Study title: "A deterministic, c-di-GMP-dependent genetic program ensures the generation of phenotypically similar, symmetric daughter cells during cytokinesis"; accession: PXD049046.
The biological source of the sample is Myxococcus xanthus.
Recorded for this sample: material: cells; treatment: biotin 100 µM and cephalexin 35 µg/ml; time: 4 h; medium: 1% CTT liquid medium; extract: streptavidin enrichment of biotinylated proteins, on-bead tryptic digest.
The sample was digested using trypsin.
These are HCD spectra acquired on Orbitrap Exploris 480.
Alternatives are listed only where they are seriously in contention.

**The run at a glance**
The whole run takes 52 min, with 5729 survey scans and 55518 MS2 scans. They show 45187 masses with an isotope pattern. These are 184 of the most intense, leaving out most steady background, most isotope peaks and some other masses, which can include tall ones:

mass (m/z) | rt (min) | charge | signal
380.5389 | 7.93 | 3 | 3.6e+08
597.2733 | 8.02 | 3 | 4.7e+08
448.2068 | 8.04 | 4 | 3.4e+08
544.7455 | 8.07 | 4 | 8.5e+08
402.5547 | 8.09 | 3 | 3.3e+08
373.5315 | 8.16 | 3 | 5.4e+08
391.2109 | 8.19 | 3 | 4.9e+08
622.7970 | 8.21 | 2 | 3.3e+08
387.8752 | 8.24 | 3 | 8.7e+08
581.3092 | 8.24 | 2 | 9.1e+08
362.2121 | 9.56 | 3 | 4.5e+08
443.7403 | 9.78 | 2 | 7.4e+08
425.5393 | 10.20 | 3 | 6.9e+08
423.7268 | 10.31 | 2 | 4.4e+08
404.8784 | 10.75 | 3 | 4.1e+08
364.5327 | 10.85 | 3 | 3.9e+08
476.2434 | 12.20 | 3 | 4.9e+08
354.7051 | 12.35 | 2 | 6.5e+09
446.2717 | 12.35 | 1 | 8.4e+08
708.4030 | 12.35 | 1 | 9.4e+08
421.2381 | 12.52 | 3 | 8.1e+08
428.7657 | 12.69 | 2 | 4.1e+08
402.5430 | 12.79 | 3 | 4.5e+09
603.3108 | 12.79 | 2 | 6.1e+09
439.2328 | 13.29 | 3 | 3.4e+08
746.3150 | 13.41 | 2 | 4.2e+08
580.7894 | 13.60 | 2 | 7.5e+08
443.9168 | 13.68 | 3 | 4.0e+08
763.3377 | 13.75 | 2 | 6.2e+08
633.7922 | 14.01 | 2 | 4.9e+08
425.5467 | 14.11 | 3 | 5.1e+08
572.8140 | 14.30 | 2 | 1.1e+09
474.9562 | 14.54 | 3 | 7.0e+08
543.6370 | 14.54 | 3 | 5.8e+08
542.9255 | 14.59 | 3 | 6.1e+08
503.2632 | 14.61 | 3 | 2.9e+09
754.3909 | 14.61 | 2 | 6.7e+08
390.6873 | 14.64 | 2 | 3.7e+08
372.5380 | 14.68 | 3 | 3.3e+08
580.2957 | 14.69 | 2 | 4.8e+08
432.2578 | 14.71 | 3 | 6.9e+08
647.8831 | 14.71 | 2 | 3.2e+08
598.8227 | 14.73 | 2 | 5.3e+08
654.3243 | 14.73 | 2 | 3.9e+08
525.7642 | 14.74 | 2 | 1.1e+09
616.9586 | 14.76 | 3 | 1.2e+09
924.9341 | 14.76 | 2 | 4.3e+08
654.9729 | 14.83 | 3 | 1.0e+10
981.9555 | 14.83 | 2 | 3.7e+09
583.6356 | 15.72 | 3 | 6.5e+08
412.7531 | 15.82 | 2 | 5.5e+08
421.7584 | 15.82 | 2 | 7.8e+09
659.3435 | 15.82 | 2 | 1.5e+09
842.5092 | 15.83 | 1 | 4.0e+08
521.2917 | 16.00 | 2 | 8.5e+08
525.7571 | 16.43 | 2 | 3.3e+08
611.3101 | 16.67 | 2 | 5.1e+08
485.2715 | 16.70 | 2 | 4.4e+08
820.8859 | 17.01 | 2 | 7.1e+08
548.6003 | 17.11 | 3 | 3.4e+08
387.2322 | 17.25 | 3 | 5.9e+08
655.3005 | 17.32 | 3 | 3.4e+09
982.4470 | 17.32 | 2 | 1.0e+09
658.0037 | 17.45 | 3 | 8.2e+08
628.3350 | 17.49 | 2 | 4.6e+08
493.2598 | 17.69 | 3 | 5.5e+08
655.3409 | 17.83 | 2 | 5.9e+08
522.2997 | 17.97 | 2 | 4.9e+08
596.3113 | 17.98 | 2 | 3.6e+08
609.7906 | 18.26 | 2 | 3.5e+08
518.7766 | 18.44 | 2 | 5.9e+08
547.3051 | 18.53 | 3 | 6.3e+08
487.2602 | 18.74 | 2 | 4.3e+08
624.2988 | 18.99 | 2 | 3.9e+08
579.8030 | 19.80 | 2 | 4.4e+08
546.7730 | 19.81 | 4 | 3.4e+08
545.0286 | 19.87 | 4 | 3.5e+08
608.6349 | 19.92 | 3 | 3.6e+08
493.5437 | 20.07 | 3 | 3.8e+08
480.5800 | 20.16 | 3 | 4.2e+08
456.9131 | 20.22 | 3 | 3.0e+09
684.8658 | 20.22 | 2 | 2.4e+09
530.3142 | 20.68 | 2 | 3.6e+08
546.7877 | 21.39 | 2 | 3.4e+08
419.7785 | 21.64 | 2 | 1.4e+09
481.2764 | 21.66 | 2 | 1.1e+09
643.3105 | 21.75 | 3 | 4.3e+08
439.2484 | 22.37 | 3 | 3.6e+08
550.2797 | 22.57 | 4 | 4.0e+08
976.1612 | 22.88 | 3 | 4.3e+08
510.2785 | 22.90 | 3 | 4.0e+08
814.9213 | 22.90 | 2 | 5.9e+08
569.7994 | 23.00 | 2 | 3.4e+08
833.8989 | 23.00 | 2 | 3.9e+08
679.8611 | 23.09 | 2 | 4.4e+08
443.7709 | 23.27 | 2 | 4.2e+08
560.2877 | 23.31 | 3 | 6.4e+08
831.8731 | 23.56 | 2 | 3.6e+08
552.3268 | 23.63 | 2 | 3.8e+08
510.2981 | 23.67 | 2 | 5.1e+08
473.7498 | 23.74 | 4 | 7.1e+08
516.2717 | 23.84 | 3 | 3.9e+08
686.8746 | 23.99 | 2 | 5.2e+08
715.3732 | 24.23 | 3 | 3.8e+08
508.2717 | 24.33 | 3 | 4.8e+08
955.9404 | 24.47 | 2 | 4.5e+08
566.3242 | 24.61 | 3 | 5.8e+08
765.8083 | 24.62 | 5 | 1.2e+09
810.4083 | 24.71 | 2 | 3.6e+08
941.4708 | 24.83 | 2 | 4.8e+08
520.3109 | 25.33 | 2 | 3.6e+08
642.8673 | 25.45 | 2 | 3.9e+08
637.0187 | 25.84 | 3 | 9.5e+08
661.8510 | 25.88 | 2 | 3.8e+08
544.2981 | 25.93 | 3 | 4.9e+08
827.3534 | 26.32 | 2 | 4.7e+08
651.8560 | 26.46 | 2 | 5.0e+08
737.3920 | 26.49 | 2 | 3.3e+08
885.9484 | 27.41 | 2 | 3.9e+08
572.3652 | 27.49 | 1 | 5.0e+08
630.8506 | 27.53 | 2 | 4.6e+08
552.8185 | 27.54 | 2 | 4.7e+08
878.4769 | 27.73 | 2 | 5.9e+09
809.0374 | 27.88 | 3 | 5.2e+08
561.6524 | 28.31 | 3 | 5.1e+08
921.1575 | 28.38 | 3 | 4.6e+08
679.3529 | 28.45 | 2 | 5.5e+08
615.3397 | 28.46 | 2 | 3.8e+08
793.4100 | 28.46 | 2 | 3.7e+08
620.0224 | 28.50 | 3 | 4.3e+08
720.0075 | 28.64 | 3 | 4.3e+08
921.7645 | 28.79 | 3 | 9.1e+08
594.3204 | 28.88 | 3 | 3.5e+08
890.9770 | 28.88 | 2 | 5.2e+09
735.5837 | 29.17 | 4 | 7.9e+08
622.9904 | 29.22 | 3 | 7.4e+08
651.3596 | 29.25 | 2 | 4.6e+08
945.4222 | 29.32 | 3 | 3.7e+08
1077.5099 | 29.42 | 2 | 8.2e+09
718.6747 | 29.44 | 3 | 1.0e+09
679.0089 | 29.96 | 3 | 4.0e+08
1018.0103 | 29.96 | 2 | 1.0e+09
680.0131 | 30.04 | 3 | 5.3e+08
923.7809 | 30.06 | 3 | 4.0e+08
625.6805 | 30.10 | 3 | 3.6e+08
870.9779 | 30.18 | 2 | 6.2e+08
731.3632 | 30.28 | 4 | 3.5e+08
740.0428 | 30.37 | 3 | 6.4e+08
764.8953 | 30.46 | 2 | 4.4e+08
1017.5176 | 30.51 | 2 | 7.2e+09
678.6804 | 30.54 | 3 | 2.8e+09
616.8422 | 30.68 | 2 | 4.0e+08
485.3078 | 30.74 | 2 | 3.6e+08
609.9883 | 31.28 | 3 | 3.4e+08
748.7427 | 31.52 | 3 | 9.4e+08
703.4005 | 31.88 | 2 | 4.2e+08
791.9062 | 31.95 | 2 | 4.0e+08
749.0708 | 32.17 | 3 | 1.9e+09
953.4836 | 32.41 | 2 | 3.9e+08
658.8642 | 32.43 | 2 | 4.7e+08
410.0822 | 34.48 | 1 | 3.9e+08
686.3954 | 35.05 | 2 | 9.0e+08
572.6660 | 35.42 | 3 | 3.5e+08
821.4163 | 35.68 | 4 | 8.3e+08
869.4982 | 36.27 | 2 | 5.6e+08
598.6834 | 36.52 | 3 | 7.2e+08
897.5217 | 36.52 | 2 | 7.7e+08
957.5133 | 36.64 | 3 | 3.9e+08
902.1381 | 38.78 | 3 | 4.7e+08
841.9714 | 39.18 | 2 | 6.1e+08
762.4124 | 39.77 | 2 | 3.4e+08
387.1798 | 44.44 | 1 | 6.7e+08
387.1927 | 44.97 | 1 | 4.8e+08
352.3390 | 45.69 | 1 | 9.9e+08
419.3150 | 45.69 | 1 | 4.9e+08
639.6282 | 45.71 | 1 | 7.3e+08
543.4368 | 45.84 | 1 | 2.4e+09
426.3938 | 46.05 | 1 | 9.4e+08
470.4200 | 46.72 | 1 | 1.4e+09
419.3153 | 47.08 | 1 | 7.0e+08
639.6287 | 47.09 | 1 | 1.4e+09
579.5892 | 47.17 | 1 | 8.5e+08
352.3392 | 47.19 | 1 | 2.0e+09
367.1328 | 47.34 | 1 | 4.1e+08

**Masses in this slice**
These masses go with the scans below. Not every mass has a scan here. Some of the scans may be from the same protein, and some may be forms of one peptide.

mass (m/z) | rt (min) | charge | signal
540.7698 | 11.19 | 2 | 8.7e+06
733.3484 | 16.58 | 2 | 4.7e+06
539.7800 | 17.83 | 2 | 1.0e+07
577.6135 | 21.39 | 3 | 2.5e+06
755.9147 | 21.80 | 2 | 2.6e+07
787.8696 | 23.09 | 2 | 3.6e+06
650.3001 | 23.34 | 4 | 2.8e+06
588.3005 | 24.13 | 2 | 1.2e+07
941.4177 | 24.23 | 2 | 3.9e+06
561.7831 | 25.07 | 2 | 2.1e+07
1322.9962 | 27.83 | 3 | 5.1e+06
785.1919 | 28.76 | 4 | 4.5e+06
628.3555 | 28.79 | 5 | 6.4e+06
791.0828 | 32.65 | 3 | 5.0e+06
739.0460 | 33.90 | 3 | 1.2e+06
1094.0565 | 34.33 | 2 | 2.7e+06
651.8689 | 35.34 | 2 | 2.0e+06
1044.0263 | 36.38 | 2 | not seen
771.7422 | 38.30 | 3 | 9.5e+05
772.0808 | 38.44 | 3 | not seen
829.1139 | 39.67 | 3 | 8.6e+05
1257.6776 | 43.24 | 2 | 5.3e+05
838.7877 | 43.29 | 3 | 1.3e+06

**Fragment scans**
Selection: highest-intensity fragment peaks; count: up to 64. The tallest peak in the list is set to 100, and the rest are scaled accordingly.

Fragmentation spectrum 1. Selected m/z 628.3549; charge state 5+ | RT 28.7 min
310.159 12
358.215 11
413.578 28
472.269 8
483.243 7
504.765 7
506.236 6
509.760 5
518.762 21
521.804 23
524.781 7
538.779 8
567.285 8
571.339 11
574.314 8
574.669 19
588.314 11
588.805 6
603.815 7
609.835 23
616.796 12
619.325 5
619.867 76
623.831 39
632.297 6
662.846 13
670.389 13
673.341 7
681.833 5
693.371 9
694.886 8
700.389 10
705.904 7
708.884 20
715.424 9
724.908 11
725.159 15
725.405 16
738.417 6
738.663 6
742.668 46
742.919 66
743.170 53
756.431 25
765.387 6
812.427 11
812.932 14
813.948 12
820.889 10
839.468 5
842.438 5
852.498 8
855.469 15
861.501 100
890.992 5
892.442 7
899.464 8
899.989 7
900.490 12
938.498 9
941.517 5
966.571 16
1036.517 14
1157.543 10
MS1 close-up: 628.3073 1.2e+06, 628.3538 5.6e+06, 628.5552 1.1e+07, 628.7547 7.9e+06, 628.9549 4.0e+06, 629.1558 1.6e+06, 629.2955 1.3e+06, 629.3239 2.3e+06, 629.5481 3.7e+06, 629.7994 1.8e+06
Best match: GLAVTRPDGTTHPIPITATPVVLDAAEIRR (strong)
Source protein: Carboxylate--amine ligase (MXAN_2939, Q1D874)
Annotated peaks: y(6)^2+ at 358.215, y(11)^3+ at 413.578, y(8)^2+ at 472.269, y(9)^2+ at 521.804, y(10)^2+ at 571.339, y(16)^3+ at 574.669, b(12)^2+ at 603.815, y(11)^2+ at 619.867, y(12)^2+ at 670.389, y(13)^2+ at 705.904, b(14)^2+ at 708.884, y(6) at 715.424, y(14)^2+ at 756.431, b(16)^2+ at 813.948, y(16)-H2O^2+ at 852.498, b(17)-H2O^2+ at 855.469, y(16)^2+ at 861.501, b(18)-H2O^2+ at 890.992, b(18)^2+ at 899.989, b(18)^2+ 13C at 900.490, b(19)-H2O^2+ at 941.517, y(18)^2+ at 966.571

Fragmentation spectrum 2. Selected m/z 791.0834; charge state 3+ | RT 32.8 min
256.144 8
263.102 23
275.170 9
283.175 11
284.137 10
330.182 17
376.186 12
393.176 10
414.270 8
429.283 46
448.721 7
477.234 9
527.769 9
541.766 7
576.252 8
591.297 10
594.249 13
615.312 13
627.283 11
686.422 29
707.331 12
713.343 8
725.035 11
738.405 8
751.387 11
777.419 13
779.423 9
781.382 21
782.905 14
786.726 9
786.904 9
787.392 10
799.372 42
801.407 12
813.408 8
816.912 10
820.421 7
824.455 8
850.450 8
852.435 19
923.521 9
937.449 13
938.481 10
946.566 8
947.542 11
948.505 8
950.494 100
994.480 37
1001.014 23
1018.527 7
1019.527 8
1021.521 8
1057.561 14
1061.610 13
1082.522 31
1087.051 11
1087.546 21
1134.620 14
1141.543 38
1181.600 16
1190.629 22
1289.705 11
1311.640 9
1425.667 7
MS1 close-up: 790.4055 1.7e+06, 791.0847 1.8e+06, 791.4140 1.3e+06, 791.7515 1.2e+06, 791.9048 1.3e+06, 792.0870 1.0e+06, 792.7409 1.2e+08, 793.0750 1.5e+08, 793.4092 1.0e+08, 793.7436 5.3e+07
Best match: RLEESPSPWVEDFLGTVPGKK (strong)
Source protein: Carboxylate--amine ligase (MXAN_2939, Q1D874)
Annotated peaks: internal PGK at 283.175, internal DFL at 376.186, y(4) at 429.283, b(8)^2+ at 448.721, b(9)^2+ at 541.766, b(10)^2+ at 591.297, b(5) at 615.312, internal PWVED at 627.283, y(7) at 686.422, b(12)^2+ at 713.343, y(13)^2+ at 738.405, b(7)-H2O at 781.382, y(9) at 946.566, y(10) at 1061.610, b(9) at 1082.522, b(10) at 1181.600, y(11) at 1190.629, y(12) at 1289.705, b(12) at 1425.667

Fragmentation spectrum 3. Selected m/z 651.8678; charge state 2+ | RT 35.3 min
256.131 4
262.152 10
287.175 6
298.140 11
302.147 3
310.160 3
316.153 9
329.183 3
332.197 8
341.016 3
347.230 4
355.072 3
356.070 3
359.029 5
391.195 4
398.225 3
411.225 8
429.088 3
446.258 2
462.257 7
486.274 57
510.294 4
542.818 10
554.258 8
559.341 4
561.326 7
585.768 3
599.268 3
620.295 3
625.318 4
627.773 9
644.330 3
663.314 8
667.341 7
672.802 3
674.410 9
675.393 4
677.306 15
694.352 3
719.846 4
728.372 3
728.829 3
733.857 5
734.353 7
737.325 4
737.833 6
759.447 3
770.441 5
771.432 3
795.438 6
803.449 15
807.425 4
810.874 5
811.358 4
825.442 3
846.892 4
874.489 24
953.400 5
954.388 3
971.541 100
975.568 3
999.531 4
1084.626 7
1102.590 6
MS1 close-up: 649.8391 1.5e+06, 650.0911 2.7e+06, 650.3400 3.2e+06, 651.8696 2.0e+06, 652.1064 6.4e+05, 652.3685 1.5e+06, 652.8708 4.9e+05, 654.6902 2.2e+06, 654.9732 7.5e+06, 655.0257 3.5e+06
Best match: FALPAELVDSLK (very strong)
Source protein: Peptide synthetase (BHS09_22440, A0AAE6KTM0)
Annotated peaks: internal PAE at 298.140, internal DSL at 316.153, b(3) at 332.197, y(3) at 347.230, internal LPAE at 411.225, y(4) at 462.257, y(9)^2+ at 486.274, internal PAELV at 510.294, y(10)^2+ at 542.818, y(5) at 561.326, internal PAELVD at 625.318, y(6) at 674.410, y(7) at 803.449, y(8) at 874.489, y(9) at 971.541, y(10) at 1084.626

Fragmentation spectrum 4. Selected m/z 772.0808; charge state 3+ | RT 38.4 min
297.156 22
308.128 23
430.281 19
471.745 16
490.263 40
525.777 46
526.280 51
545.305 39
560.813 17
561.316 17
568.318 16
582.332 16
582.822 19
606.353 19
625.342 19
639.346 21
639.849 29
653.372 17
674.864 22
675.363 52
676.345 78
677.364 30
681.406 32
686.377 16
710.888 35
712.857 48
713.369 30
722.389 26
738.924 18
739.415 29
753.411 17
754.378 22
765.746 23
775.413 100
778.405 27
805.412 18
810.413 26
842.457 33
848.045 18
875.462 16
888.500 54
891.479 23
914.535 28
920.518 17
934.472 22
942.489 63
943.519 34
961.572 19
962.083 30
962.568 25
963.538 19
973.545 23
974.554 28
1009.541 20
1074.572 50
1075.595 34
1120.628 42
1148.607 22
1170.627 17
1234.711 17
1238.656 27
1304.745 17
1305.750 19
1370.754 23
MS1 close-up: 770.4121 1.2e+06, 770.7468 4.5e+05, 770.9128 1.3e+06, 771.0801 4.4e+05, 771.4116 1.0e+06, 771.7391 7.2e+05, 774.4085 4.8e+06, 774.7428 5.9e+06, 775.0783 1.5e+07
Best match: TRLPGGVC[+57.0215]TPAQWLVMDALAR as its M+2 isotope (strong)
Source protein: Sulfite reductase [NADPH] hemoprotein beta-component (cysI, Q1D9W9)
Annotated peaks: internal PAQ at 297.156, y(4) at 430.281, b(9)^2+ at 471.745, y(5) at 545.305, b(6) at 582.332, y(6) at 676.345, y(12)-NH3^2+ at 677.364, b(7) at 681.406, b(13)^2+ at 712.857, y(7) at 775.413, b(15)-NH3^2+ at 810.413, b(16)-H2O^2+ at 875.462, y(8) at 888.500, b(9) at 942.489, y(9) at 1074.572

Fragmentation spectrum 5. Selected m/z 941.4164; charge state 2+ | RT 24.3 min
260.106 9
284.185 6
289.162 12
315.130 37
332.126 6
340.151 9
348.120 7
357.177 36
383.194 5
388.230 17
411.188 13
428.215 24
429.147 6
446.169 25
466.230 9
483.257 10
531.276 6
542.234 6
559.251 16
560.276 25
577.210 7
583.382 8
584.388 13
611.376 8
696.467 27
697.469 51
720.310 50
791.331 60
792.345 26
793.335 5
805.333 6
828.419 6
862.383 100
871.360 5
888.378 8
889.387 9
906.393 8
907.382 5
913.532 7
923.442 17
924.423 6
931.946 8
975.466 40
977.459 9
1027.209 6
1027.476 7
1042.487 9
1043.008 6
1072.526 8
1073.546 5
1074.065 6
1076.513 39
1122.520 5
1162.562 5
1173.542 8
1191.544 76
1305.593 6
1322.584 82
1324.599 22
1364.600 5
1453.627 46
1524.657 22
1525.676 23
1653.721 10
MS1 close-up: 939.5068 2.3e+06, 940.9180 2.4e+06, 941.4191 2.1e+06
Best match: INEAMMDTLAAC[+57.0215]GDVNR as its M+1 isotope (very strong)
Source protein: Sulfite reductase [NADPH] hemoprotein beta-component (cysI, Q1D9W9)
Annotated peaks: y(2) at 289.162, internal NEA at 315.130, internal EAM at 332.126, b(3)-NH3 at 340.151, internal MDT at 348.120, b(3) at 357.177, y(3) at 388.230, b(4)-NH3 at 411.188, b(4) at 428.215, internal NEAM at 446.169, b(5)-NH3 at 542.234, b(5) at 559.251, y(5) at 560.276, y(6) at 720.310, y(8) at 862.383, y(9) at 975.466, y(10) at 1076.513, y(11)-H2O at 1173.542, y(11) at 1191.544, y(12) at 1322.584, y(13) at 1453.627, y(14) at 1524.657, y(15) at 1653.721

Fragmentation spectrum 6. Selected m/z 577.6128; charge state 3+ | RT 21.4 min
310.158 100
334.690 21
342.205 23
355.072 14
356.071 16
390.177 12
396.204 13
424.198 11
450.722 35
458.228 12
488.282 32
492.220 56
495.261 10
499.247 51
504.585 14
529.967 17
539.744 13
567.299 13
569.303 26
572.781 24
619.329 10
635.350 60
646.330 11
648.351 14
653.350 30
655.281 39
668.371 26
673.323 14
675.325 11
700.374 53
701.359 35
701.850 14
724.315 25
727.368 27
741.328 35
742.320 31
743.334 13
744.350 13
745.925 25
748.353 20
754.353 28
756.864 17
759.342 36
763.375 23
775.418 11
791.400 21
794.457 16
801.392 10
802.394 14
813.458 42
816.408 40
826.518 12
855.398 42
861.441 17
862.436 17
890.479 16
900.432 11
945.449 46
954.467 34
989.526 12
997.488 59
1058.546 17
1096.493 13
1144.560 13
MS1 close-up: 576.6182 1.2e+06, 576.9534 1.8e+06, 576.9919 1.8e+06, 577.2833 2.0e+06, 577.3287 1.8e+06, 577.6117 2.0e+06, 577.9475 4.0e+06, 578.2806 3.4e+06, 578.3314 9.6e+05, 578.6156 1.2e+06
Best match: RGYDYSK[+226.0776]FNQVK (strong)
Source protein: DUF507 domain-containing protein (MXAN_2634, Q1D920)
Annotated peaks: internal FNQ at 390.177, y(4) at 488.282, b(4) at 492.220, y(6)^2+ at 495.261, b(7)-H2O^2+ at 539.744, y(5) at 635.350, b(5) at 655.281, b(6)-H2O at 724.315, b(6) at 742.320, b(10)^2+ at 743.334, internal K[+226.0776]FNQ at 744.350, y(6) at 989.526, y(7)-H2O at 1058.546, b(7) at 1096.493

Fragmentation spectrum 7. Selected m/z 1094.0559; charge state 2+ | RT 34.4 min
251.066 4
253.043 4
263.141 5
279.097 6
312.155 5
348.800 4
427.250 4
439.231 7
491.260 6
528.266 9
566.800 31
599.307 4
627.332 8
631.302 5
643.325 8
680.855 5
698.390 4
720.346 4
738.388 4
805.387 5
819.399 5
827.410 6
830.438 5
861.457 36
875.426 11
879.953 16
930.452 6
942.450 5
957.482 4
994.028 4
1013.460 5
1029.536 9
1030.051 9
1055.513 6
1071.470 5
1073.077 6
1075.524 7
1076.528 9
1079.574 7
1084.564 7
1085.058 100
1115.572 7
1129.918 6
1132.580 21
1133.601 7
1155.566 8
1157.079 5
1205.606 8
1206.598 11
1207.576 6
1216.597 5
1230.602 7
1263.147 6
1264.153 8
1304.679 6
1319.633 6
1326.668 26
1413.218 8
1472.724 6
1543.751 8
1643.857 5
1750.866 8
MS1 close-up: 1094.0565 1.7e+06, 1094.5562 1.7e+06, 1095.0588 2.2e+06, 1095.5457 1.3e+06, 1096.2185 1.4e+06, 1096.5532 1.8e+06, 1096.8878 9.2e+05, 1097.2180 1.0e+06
Best match: unknown

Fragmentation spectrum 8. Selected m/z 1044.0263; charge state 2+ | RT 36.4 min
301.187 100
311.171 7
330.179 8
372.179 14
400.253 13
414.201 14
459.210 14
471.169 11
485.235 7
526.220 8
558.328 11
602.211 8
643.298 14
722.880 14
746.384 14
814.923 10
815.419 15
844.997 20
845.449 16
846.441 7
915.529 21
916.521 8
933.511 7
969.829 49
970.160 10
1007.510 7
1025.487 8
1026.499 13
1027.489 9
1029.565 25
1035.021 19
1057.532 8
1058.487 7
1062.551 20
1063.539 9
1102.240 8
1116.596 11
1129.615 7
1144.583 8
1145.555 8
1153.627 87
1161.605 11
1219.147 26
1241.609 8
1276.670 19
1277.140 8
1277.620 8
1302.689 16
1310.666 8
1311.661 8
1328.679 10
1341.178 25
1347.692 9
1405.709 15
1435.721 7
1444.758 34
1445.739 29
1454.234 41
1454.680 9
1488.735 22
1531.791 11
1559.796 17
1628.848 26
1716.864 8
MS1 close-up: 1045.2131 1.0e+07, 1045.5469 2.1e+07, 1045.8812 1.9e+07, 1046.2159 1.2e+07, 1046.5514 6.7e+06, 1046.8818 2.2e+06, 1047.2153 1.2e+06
Best match: LEESPSPWVEDFLGTVPGK (strong)
Source protein: Carboxylate--amine ligase (MXAN_2939, Q1D874)
Annotated peaks: y(3) at 301.187, b(3) at 372.179, y(4) at 400.253, b(4) at 459.210, y(6) at 558.328, b(6) at 643.298, y(13)^2+ at 722.880, y(15)^2+ at 814.923, y(15)^2+ 13C at 815.419, y(9) at 933.511, b(9) at 1025.487, precursor-H2O^2+ at 1035.021, y(10) at 1062.551, y(11)-NH3 at 1144.583, y(11) at 1161.605, y(12) at 1347.692, y(13) at 1444.758, y(14) at 1531.791, y(15) at 1628.848

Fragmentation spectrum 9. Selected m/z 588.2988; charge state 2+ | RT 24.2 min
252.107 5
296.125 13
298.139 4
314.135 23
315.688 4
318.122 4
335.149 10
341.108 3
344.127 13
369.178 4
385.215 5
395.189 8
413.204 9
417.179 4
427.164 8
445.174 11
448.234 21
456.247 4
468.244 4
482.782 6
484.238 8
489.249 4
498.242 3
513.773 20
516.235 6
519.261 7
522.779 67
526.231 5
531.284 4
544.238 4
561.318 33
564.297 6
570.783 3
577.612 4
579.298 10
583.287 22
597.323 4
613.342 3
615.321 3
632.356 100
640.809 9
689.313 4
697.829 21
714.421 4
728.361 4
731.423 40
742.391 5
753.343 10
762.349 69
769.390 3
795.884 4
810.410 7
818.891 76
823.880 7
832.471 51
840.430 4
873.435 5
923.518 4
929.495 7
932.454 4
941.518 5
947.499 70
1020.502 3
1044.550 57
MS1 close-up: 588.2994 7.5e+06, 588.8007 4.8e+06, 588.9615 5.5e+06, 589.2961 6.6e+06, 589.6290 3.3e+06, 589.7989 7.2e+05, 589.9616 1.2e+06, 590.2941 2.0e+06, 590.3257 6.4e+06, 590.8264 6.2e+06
Best match: MPDTVALLC[+57.0215]R (very strong)
Source protein: Carboxylate--amine ligase (MXAN_2939, Q1D874)
Annotated peaks: internal PDT-H2O at 296.125, internal PDT at 314.135, y(2)-NH3 at 318.122, y(2) at 335.149, b(3) at 344.127, internal PDTV at 413.204, a(4) at 417.179, b(4)-H2O at 427.164, b(4) at 445.174, y(3) at 448.234, internal PDTVA at 484.238, y(9)-H2O^2+ at 513.773, y(9)^2+ at 522.779, b(5)-H2O at 526.231, b(5) at 544.238, y(4) at 561.318, precursor-H2O^2+ at 579.298, internal PDTVAL at 597.323, y(5) at 632.356, b(7) at 728.361, y(6) at 731.423, y(7) at 832.471, y(8)-H2O at 929.495, y(8) at 947.499, y(9) at 1044.550

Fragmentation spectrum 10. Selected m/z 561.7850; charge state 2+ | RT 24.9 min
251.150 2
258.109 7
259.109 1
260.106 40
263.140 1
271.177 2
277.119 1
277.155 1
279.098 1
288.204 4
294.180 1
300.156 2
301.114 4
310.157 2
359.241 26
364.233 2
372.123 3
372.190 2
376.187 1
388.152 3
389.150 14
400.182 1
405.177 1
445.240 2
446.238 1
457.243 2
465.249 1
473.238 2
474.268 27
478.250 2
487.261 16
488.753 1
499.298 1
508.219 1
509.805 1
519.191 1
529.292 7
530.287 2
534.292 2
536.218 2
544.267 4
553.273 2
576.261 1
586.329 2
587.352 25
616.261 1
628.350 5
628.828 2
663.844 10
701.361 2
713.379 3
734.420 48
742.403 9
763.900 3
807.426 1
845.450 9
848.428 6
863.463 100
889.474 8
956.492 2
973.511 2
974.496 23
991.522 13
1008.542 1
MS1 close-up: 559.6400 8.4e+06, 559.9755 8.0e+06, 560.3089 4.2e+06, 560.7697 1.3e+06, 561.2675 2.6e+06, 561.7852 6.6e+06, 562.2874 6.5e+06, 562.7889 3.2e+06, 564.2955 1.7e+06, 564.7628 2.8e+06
Best match: MQEFIDALR (very strong)
Source protein: Carboxylate--amine ligase (MXAN_2939, Q1D874)
Annotated peaks: internal QE at 258.109, internal EF-H2O at 259.109, b(2) at 260.106, y(2)-NH3 at 271.177, internal EF at 277.119, y(2) at 288.204, y(5)^2+ at 294.180, internal IDA at 300.156, y(3) at 359.241, b(3)-NH3 at 372.123, internal FID at 376.187, b(3) at 389.150, internal QEF at 405.177, y(4)-NH3 at 457.243, y(4) at 474.268, y(8)-H2O^2+ at 487.261, b(4)-NH3 at 519.191, b(4) at 536.218, precursor-NH3^2+ at 553.273, y(5) at 587.352, y(6) at 734.420, y(7)-H2O at 845.450, y(7) at 863.463, y(8)-H2O at 973.511, y(8)-NH3 at 974.496, y(8) at 991.522

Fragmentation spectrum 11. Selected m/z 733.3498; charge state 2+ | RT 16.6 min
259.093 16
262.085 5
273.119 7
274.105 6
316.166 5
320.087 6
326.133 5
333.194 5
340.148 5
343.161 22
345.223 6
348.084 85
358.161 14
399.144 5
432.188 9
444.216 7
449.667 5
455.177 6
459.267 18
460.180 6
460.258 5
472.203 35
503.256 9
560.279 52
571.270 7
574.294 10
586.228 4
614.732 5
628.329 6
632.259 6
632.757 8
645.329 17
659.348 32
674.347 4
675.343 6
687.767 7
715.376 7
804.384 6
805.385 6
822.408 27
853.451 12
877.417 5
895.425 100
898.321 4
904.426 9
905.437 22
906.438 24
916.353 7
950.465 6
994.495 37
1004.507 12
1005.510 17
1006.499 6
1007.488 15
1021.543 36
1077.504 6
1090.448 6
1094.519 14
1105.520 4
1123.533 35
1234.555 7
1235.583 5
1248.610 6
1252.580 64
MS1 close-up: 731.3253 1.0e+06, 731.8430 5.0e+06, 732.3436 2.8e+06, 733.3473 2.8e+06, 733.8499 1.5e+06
Best match: NVEEVYSADNGLR (very strong)
Source protein: DUF507 domain-containing protein (MXAN_2634, Q1D920)
Annotated peaks: internal SAD at 274.105, b(3)-NH3 at 326.133, internal VEE-H2O at 340.148, b(3) at 343.161, y(3) at 345.223, internal VEE at 358.161, b(4)-NH3 at 455.177, y(4) at 459.267, b(4) at 472.203, b(5) at 571.270, y(5) at 574.294, y(6) at 645.329, y(8)-H2O at 877.417, y(8) at 895.425, y(9) at 994.495, y(10)-H2O at 1105.520, y(10) at 1123.533, y(11)-H2O at 1234.555, y(11) at 1252.580

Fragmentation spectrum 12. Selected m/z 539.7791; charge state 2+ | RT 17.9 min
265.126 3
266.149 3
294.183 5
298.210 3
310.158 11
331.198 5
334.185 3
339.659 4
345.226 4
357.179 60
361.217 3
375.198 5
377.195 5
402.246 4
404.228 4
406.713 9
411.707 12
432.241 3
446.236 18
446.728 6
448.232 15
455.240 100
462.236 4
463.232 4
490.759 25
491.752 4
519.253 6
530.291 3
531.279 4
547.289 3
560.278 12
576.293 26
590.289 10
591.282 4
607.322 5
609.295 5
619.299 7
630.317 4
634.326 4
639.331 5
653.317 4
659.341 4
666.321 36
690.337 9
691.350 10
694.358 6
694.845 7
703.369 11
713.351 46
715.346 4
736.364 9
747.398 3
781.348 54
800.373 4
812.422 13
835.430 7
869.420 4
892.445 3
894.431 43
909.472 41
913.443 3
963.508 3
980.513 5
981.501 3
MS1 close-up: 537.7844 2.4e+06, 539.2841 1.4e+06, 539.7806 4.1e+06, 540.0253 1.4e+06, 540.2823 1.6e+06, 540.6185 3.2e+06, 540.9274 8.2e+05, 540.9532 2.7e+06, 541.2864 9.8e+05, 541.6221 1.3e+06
Best match: ALLDGYAAER (very strong)
Source protein: Carboxylate--amine ligase (MXAN_2939, Q1D874)
Annotated peaks: b(3) at 298.210, y(3) at 375.198, y(4) at 446.236, y(5) at 609.295, y(6) at 666.321, y(7) at 781.348, y(8) at 894.431

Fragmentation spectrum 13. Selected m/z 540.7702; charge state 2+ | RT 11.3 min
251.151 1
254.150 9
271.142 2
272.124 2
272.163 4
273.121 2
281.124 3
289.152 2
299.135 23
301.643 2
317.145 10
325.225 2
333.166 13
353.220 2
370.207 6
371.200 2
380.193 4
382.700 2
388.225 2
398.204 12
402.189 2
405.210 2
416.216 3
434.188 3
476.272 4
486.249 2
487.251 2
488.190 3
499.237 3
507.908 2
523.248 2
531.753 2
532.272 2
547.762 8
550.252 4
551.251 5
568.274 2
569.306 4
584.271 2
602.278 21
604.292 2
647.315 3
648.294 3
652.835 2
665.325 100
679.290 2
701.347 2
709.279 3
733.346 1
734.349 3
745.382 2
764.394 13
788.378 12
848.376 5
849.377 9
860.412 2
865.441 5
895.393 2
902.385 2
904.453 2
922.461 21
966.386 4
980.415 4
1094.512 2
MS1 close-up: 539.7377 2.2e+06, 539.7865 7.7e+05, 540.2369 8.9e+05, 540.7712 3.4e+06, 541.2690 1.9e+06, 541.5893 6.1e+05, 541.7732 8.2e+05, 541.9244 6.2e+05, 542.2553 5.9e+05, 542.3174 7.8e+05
Best match: SAGTVPYTER (very strong)
Source protein: Carboxylate--amine ligase (MXAN_2939, Q1D874)
Annotated peaks: a(4) at 289.152, b(4)-H2O at 299.135, b(4) at 317.145, y(5)^2+ at 333.166, y(6)^2+ at 382.700, b(5)-H2O at 398.204, y(3) at 405.210, b(5) at 416.216, y(4)-NH3 at 551.251, y(4) at 568.274, y(5)-H2O at 647.315, y(5)-NH3 at 648.294, y(5) at 665.325, y(6) at 764.394, y(7) at 865.441, y(8)-H2O at 904.453, y(8) at 922.461

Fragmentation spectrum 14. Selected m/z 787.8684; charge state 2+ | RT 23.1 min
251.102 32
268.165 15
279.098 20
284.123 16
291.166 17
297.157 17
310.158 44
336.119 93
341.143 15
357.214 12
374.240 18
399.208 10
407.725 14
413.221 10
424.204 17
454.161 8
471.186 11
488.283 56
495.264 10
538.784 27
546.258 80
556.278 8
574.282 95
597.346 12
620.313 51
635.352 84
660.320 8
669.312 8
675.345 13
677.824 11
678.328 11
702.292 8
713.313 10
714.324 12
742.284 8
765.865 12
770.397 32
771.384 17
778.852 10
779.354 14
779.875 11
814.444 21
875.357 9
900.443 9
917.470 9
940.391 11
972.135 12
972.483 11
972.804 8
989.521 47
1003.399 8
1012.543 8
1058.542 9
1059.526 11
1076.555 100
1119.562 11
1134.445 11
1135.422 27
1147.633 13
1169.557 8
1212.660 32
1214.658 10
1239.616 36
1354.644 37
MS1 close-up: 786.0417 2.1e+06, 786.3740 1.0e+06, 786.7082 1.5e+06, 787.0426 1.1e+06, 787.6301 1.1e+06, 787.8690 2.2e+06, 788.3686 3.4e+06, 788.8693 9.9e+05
Compared with scan 6, the neutral mass is about 156.09 Da lighter. Recurring here: that scan's y(4), y(5), y(6) and y(6)^2+. Moved by the same mass: that scan's b(4) to 336.119 (b(3) here), b(7) to 940.391 (b(6) here).
Best match: GYDYSK[+226.0776]FNQVK (strong)
Source protein: DUF507 domain-containing protein (MXAN_2634, Q1D920)
Annotated peaks: internal YS at 251.102, internal YD at 279.098, b(3) at 336.119, y(3)-NH3 at 357.214, y(3) at 374.240, y(4) at 488.283, y(6)^2+ at 495.264, y(7)^2+ at 538.784, y(8)^2+ at 620.313, y(5) at 635.352, y(9)-NH3^2+ at 669.312, y(9)^2+ at 677.824, y(9)^2+ 13C at 678.328, precursor-NH3^2+ at 779.354, b(6) at 940.391, y(6) at 989.521, y(7)-H2O at 1058.542, y(7)-NH3 at 1059.526, y(7) at 1076.555, y(8) at 1239.616, y(9) at 1354.644

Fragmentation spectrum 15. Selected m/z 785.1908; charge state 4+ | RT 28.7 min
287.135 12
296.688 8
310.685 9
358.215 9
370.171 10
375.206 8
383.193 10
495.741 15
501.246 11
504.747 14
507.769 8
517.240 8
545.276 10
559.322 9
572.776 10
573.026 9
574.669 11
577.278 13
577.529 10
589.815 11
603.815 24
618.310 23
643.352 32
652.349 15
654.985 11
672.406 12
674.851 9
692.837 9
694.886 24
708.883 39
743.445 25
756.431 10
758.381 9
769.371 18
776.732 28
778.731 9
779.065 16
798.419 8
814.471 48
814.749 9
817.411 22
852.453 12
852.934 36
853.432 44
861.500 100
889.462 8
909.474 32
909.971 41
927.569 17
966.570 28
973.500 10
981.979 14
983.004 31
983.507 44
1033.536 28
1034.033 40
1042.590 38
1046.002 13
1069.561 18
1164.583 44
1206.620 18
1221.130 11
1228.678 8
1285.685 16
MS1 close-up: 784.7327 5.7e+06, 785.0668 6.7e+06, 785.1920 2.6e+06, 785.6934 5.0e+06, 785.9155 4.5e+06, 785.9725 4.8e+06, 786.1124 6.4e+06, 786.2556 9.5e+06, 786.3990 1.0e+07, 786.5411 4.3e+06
Same neutral mass as scan 1, at another charge and at about the same time. Recurring here: that scan's b(12)^2+, b(14)^2+, y(6)^2+, y(14)^2+, y(16)^2+, y(16)^3+ and y(18)^2+.
Best match: GLAVTRPDGTTHPIPITATPVVLDAAEIRR (weak)
Source protein: Carboxylate--amine ligase (MXAN_2939, Q1D874), if the peptide is right
Annotated peaks: y(6)^2+ at 358.215, y(16)^3+ at 574.669, b(12)^2+ at 603.815, b(14)^2+ at 708.883, y(14)^2+ at 756.431, y(16)^2+ at 861.500, y(18)^2+ at 966.570, b(11) at 1069.561, b(12) at 1206.620

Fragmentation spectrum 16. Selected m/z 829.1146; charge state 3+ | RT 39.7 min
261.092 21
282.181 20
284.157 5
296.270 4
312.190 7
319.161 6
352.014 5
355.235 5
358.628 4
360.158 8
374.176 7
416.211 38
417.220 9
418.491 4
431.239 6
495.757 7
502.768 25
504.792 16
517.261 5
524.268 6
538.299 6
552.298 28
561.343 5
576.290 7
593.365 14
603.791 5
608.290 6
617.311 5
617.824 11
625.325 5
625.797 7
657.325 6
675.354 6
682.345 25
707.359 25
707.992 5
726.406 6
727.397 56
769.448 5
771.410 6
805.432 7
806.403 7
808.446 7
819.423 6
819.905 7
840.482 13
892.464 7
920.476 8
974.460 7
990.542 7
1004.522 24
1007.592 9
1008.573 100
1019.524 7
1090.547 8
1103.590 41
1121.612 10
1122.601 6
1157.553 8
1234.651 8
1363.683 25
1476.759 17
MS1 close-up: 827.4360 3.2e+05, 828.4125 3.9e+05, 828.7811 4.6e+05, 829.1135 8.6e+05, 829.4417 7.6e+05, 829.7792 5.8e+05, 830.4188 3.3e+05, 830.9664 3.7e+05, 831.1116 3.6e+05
Best match: LPEHMVPSLVMELPALPLTPN[+0.9840]GK as its M+1 isotope (strong)
Source protein: Peptide synthetase (BHS09_22440, A0AAE6KTM0)
Annotated peaks: internal ME at 261.092, internal LPA at 282.181, a(3) at 312.190, y(3) at 319.161, internal VME at 360.158, internal MEL at 374.176, y(4) at 416.211, b(9)^2+ at 502.768, y(10)^2+ at 504.792, y(5) at 517.261, internal PLTPN[+0.9840] at 524.268, b(10)^2+ at 552.298, internal PALPLT at 593.365, b(5) at 608.290, b(11)^2+ at 617.824, internal PSLVME at 657.325, b(12)^2+ at 682.345, b(6) at 707.359, y(7) at 727.397, y(8) at 840.482, y(10)-H2O at 990.542, b(9) at 1004.522, y(10) at 1008.573, b(10) at 1103.590, b(11) at 1234.651, b(12) at 1363.683, b(13) at 1476.759

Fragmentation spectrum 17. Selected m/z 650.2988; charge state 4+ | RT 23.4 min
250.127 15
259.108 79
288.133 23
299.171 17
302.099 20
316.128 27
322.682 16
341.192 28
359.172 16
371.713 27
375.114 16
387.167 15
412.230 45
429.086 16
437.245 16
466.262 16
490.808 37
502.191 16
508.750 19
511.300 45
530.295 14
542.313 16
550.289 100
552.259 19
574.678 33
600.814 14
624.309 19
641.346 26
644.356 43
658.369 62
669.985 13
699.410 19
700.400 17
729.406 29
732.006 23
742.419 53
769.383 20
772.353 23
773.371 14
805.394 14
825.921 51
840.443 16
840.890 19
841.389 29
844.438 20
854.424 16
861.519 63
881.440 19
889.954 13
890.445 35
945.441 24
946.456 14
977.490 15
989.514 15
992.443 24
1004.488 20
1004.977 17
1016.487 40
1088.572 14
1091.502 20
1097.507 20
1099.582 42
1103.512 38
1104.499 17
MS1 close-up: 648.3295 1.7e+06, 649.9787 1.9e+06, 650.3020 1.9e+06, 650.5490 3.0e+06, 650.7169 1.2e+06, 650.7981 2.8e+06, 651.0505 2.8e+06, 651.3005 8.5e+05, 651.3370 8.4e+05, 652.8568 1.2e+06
Best match: EFGADADLVHPDEVSGDDAFVAHGK (very strong)
Source protein: Carboxylate--amine ligase (MXAN_2939, Q1D874)
Annotated peaks: b(2)-H2O at 259.108, internal DAD at 302.099, b(3)-H2O at 316.128, y(3) at 341.192, internal SGDD at 375.114, b(4)-H2O at 387.167, y(4) at 412.230, b(5)-H2O at 502.191, y(10)^2+ at 508.750, y(5) at 511.300, y(11)^2+ at 552.259, y(6)-NH3 at 641.346, y(6) at 658.369, y(19)^3+ at 669.985, y(7) at 729.406, y(21)^3+ at 732.006, y(15)^2+ at 772.353, y(16)^2+ at 840.890, y(16)^2+ 13C at 841.389, y(8) at 844.438, y(19)^2+ at 1004.488, y(10) at 1016.487, y(21)^2+ at 1097.507, y(11) at 1103.512

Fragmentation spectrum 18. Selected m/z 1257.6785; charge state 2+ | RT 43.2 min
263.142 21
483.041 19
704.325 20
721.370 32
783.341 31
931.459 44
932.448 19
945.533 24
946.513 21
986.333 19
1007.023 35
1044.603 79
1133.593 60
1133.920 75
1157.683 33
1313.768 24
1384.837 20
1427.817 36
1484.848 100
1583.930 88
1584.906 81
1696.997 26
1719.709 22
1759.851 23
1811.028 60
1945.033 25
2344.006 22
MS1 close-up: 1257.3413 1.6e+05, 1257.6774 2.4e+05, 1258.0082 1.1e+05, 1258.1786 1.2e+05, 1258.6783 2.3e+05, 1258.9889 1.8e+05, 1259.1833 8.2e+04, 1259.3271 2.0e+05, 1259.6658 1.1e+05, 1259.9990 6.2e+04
Best match: GSMSEIVNIVGGGGVLPLITSEVASK (strong)
Source protein: Carboxylate--amine ligase (MXAN_2939, Q1D874)
Annotated peaks: b(7) at 704.325, y(7) at 721.370, b(9) at 931.459, y(10) at 1044.603, y(11) at 1157.683, y(13) at 1313.768, y(15) at 1427.817, y(16) at 1484.848, y(17) at 1583.930, y(18) at 1696.997, y(19) at 1811.028

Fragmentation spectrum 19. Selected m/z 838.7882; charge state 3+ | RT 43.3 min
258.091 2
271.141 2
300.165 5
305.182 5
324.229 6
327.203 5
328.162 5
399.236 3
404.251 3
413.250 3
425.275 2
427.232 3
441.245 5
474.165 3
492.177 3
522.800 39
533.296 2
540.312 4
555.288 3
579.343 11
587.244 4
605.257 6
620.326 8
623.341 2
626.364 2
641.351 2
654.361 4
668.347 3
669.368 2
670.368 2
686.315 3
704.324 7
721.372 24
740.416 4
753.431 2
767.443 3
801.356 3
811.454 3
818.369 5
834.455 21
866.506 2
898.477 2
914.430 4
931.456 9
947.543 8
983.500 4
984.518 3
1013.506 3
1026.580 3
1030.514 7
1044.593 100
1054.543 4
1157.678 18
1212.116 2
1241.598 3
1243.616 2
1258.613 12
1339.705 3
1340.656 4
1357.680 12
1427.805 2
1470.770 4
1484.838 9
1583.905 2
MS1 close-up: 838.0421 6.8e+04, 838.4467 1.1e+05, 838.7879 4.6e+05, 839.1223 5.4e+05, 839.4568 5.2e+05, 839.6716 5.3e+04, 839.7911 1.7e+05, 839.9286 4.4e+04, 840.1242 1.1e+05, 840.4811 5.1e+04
Same neutral mass as scan 18, at another charge and at about the same time. The peaks in common include that scan's b(7), b(9), y(7), y(10), y(11), y(15), y(16) and y(17).
Best match: GSMSEIVNIVGGGGVLPLITSEVASK (very strong)
Source protein: Carboxylate--amine ligase (MXAN_2939, Q1D874)
Annotated peaks: b(3)-H2O at 258.091, internal VGGG at 271.141, y(3) at 305.182, internal LPL at 324.229, internal IVN at 327.203, y(4) at 404.251, internal PLIT at 425.275, b(5)-H2O at 474.165, b(5) at 492.177, y(10)^2+ at 522.800, y(5) at 533.296, y(11)^2+ at 579.343, b(6)-H2O at 587.244, b(6) at 605.257, y(6) at 620.326, internal PLITSE at 641.351, b(7)-H2O at 686.315, b(7) at 704.324, y(7) at 721.372, b(8)-NH3 at 801.356, b(8) at 818.369, y(8) at 834.455, b(9)-NH3 at 914.430, b(9) at 931.456, y(9) at 947.543, b(10)-NH3 at 1013.506, y(10)-H2O at 1026.580, b(10) at 1030.514, y(10) at 1044.593, y(11) at 1157.678, b(14)-NH3 at 1241.598, b(14) at 1258.613, b(15)-NH3 at 1340.656, b(15) at 1357.680, y(15) at 1427.805, b(16) at 1470.770, y(16) at 1484.838, y(17) at 1583.905

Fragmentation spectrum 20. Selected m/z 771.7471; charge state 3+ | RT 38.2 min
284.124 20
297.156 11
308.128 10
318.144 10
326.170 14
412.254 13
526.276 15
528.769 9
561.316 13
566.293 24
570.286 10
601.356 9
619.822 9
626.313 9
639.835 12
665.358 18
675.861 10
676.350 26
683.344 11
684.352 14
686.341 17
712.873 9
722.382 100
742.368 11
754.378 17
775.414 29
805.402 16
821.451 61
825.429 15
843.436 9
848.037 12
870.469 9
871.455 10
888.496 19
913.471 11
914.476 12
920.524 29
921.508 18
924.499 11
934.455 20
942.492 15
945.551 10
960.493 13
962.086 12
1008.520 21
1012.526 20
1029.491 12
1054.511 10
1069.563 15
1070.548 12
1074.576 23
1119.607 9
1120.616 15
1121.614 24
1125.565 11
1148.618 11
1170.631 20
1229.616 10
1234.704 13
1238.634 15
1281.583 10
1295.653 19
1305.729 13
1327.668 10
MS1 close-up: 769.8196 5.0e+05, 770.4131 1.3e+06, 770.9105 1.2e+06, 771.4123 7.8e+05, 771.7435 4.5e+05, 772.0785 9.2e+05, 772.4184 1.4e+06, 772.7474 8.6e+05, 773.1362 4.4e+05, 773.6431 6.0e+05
Best match: TRLPGGVC[+57.0215]TPAQWLVMDALAR as its M+1 isotope (strong)
Source protein: Sulfite reductase [NADPH] hemoprotein beta-component (cysI, Q1D9W9)
Annotated peaks: b(12)^2+ at 619.822, y(6) at 676.350, y(7) at 775.414, y(8)-H2O at 870.469, y(8)-NH3 at 871.455, y(8) at 888.496, b(9) at 942.492, b(20)^2+ at 1069.563, y(9) at 1074.576, b(12) at 1238.634

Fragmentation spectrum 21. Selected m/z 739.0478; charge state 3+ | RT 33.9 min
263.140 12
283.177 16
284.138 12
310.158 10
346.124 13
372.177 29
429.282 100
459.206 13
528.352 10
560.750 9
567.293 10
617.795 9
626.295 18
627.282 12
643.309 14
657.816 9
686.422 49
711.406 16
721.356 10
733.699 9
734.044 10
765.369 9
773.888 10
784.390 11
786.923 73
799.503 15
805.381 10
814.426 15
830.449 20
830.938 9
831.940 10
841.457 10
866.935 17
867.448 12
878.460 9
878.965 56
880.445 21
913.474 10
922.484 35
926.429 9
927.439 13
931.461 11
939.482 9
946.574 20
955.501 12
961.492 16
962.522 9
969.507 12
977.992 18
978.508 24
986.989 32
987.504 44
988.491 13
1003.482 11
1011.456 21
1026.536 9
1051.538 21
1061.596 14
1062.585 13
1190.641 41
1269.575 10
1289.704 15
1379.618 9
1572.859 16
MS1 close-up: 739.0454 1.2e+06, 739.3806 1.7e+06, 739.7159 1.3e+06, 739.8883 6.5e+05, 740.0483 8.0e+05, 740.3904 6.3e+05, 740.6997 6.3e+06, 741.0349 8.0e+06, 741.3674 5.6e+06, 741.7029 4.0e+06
Against scan 8, the neutral mass is about 128.08 Da heavier. The peaks in common include that scan's b(3) and b(4). Shifted by that mass: that scan's y(6) to 686.422 (y(7) here), y(9) to 1061.596 (y(10) here), y(10) to 1190.641 (y(11) here), y(11) to 1289.704 (y(12) here), y(13) to 1572.859 (y(14) here).
Best match: LEESPSPWVEDFLGTVPGKK (very strong)
Source protein: Carboxylate--amine ligase (MXAN_2939, Q1D874)
Annotated peaks: internal PGK at 283.177, internal PW at 284.138, internal EES at 346.124, b(3) at 372.177, y(4) at 429.282, b(4) at 459.206, y(5) at 528.352, internal PSPWV at 567.293, internal PWVED at 627.282, y(7) at 686.422, y(14)^2+ at 786.923, y(8) at 799.503, y(15)^2+ at 830.449, y(16)^2+ at 878.965, y(17)-H2O^2+ at 913.474, y(17)^2+ at 922.484, b(8) at 926.429, y(9) at 946.574, y(18)-H2O^2+ at 977.992, y(18)-NH3^2+ at 978.508, y(18)^2+ at 986.989, y(19)^2+ at 1051.538, y(10) at 1061.596, y(11) at 1190.641, b(11) at 1269.575, y(12) at 1289.704, y(14) at 1572.859

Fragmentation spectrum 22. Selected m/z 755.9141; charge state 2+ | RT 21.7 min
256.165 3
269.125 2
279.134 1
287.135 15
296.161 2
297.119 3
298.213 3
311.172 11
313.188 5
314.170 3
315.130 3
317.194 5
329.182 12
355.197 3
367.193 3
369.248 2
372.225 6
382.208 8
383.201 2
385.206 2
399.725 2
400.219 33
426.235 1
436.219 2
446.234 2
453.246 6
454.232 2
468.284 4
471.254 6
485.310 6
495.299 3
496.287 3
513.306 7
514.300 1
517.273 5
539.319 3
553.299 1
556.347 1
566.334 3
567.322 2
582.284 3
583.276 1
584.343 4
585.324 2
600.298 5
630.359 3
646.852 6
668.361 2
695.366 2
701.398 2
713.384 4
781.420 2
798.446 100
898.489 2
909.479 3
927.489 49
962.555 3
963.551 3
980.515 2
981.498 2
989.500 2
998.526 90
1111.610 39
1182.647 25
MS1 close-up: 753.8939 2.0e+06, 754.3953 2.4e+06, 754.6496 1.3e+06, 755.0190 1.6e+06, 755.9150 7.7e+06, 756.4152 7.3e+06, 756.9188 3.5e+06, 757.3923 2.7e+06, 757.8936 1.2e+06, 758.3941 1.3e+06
Best match: LSQALAEPALAEAAR (very strong)
Source protein: Carboxylate--amine ligase (MXAN_2939, Q1D874)
Annotated peaks: internal ALA at 256.165, internal SQA-H2O at 269.125, internal SQA at 287.135, internal LAE-H2O at 296.161, b(3)-H2O at 311.172, internal QAL at 313.188, internal LAE at 314.170, y(3) at 317.194, b(3) at 329.182, a(4) at 372.225, b(4)-H2O at 382.208, internal ALAE at 385.206, y(8)^2+ at 399.725, b(4) at 400.219, y(4) at 446.234, a(5) at 485.310, b(5) at 513.306, y(5) at 517.273, internal PALAEA at 553.299, a(6) at 556.347, b(6)-H2O at 566.334, b(6) at 584.343, y(6) at 630.359, y(13)-H2O^2+ at 646.852, b(7)-H2O at 695.366, y(7) at 701.398, b(7) at 713.384, y(8)-NH3 at 781.420, y(8) at 798.446, y(9)-H2O at 909.479, y(9) at 927.489, y(10)-H2O at 980.515, y(10)-NH3 at 981.498, y(10) at 998.526, y(11) at 1111.610, y(12) at 1182.647

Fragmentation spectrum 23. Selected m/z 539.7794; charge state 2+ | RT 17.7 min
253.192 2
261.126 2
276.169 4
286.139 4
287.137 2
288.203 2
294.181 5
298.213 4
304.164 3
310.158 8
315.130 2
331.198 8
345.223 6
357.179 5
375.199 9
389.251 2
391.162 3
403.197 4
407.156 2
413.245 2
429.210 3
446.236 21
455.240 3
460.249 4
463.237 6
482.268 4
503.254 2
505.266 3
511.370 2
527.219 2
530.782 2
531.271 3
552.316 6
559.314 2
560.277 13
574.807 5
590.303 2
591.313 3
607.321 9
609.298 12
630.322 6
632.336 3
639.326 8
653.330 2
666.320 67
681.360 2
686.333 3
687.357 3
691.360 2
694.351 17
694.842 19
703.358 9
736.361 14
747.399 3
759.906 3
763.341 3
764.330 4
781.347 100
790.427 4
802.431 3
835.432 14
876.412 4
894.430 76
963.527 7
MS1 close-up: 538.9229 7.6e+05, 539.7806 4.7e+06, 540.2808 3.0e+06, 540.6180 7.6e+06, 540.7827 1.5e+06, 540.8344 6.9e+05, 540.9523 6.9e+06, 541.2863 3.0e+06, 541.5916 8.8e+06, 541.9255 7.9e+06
The same precursor as scan 12 and at about the same time. Shared peaks include scan 12's b(3), y(3), y(4), y(5), y(6), y(7) and y(8).
Best match: ALLDGYAAER (very strong)
Source protein: Carboxylate--amine ligase (MXAN_2939, Q1D874)
Annotated peaks: internal LDG at 286.139, y(2)-NH3 at 287.137, b(3) at 298.213, y(2) at 304.164, y(3) at 375.199, internal DGYA at 407.156, y(4)-NH3 at 429.210, y(4) at 446.236, precursor-NH3^2+ at 531.271, y(5) at 609.298, y(6) at 666.320, y(7)-H2O at 763.341, y(7) at 781.347, y(8) at 894.430
Further peaks fit a co-eluting peptide: TLQEGQKVEFEVGR [z=3] - y(4) at 460.249, y(5) at 607.321, y(6) at 736.361, y(7) at 835.432, y(8) at 963.527

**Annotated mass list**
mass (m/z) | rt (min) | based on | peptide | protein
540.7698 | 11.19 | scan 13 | SAGTVPYTER | Carboxylate--amine ligase (Q1D874)
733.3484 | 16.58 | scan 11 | NVEEVYSADNGLR | DUF507 domain-containing protein (Q1D920)
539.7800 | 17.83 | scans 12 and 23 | ALLDGYAAER | Carboxylate--amine ligase (Q1D874)
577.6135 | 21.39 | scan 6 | RGYDYSK[+226.0776]FNQVK | DUF507 domain-containing protein (Q1D920)
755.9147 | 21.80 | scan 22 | LSQALAEPALAEAAR | Carboxylate--amine ligase (Q1D874)
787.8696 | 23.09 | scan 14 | GYDYSK[+226.0776]FNQVK | DUF507 domain-containing protein (Q1D920)
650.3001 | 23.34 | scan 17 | EFGADADLVHPDEVSGDDAFVAHGK | Carboxylate--amine ligase (Q1D874)
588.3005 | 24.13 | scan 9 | MPDTVALLC[+57.0215]R | Carboxylate--amine ligase (Q1D874)
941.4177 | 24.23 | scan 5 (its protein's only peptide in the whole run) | INEAMMDTLAAC[+57.0215]GDVNR as its M+1 isotope | cysI (rests on one peptide)
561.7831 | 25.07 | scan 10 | MQEFIDALR | Carboxylate--amine ligase (Q1D874)
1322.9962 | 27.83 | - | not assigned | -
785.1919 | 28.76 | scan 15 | GLAVTRPDGTTHPIPITATPVVLDAAEIRR (uncertain) | Carboxylate--amine ligase (Q1D874), if the peptide is right
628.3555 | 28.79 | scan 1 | GLAVTRPDGTTHPIPITATPVVLDAAEIRR | Carboxylate--amine ligase (Q1D874)
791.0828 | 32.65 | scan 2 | RLEESPSPWVEDFLGTVPGKK | Carboxylate--amine ligase (Q1D874)
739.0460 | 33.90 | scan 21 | LEESPSPWVEDFLGTVPGKK | Carboxylate--amine ligase (Q1D874)
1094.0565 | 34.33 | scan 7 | not assigned | -
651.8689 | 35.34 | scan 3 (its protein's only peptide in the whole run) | FALPAELVDSLK | Peptide synthetase (A0AAE6KTM0) (rests on one peptide)
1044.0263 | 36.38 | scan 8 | LEESPSPWVEDFLGTVPGK | Carboxylate--amine ligase (Q1D874)
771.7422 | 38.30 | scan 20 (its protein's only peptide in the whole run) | TRLPGGVC[+57.0215]TPAQWLVMDALAR as its M+1 isotope | cysI (rests on one peptide)
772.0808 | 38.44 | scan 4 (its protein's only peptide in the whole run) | TRLPGGVC[+57.0215]TPAQWLVMDALAR as its M+2 isotope | cysI (rests on one peptide)
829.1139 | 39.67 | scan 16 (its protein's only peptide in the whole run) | LPEHMVPSLVMELPALPLTPN[+0.9840]GK as its M+1 isotope | Peptide synthetase (A0AAE6KTM0) (rests on one peptide)
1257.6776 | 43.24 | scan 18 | GSMSEIVNIVGGGGVLPLITSEVASK | Carboxylate--amine ligase (Q1D874)
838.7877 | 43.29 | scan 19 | GSMSEIVNIVGGGGVLPLITSEVASK | Carboxylate--amine ligase (Q1D874)

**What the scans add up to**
- Scans 1, 2, 8, 9, 10, 12, 13, 17, 18, 19, 21, 22 and 23: 11 peptides of Carboxylate--amine ligase (MXAN_2939, Q1D874). These scans cover residues 1-9, 27-56, 175-184, 188-197, 215-239, 252-272, 292-306, 370-379 and 457-482 of its 490 residues. Scan 15 may belong here too.
- Scans 3 and 16: 2 peptides of Peptide synthetase (BHS09_22440, A0AAE6KTM0). These scans cover residues 934-945 and 2006-2028 of its 2154 residues.
- Scans 4, 5 and 20: 2 peptides of Sulfite reductase [NADPH] hemoprotein beta-component (cysI, Q1D9W9). These scans cover residues 77-97 and 129-145 of its 562 residues.
- Scans 6, 11 and 14: 3 peptides of DUF507 domain-containing protein (MXAN_2634, Q1D920). These scans cover residues 64-75 and 107-119 of its 172 residues.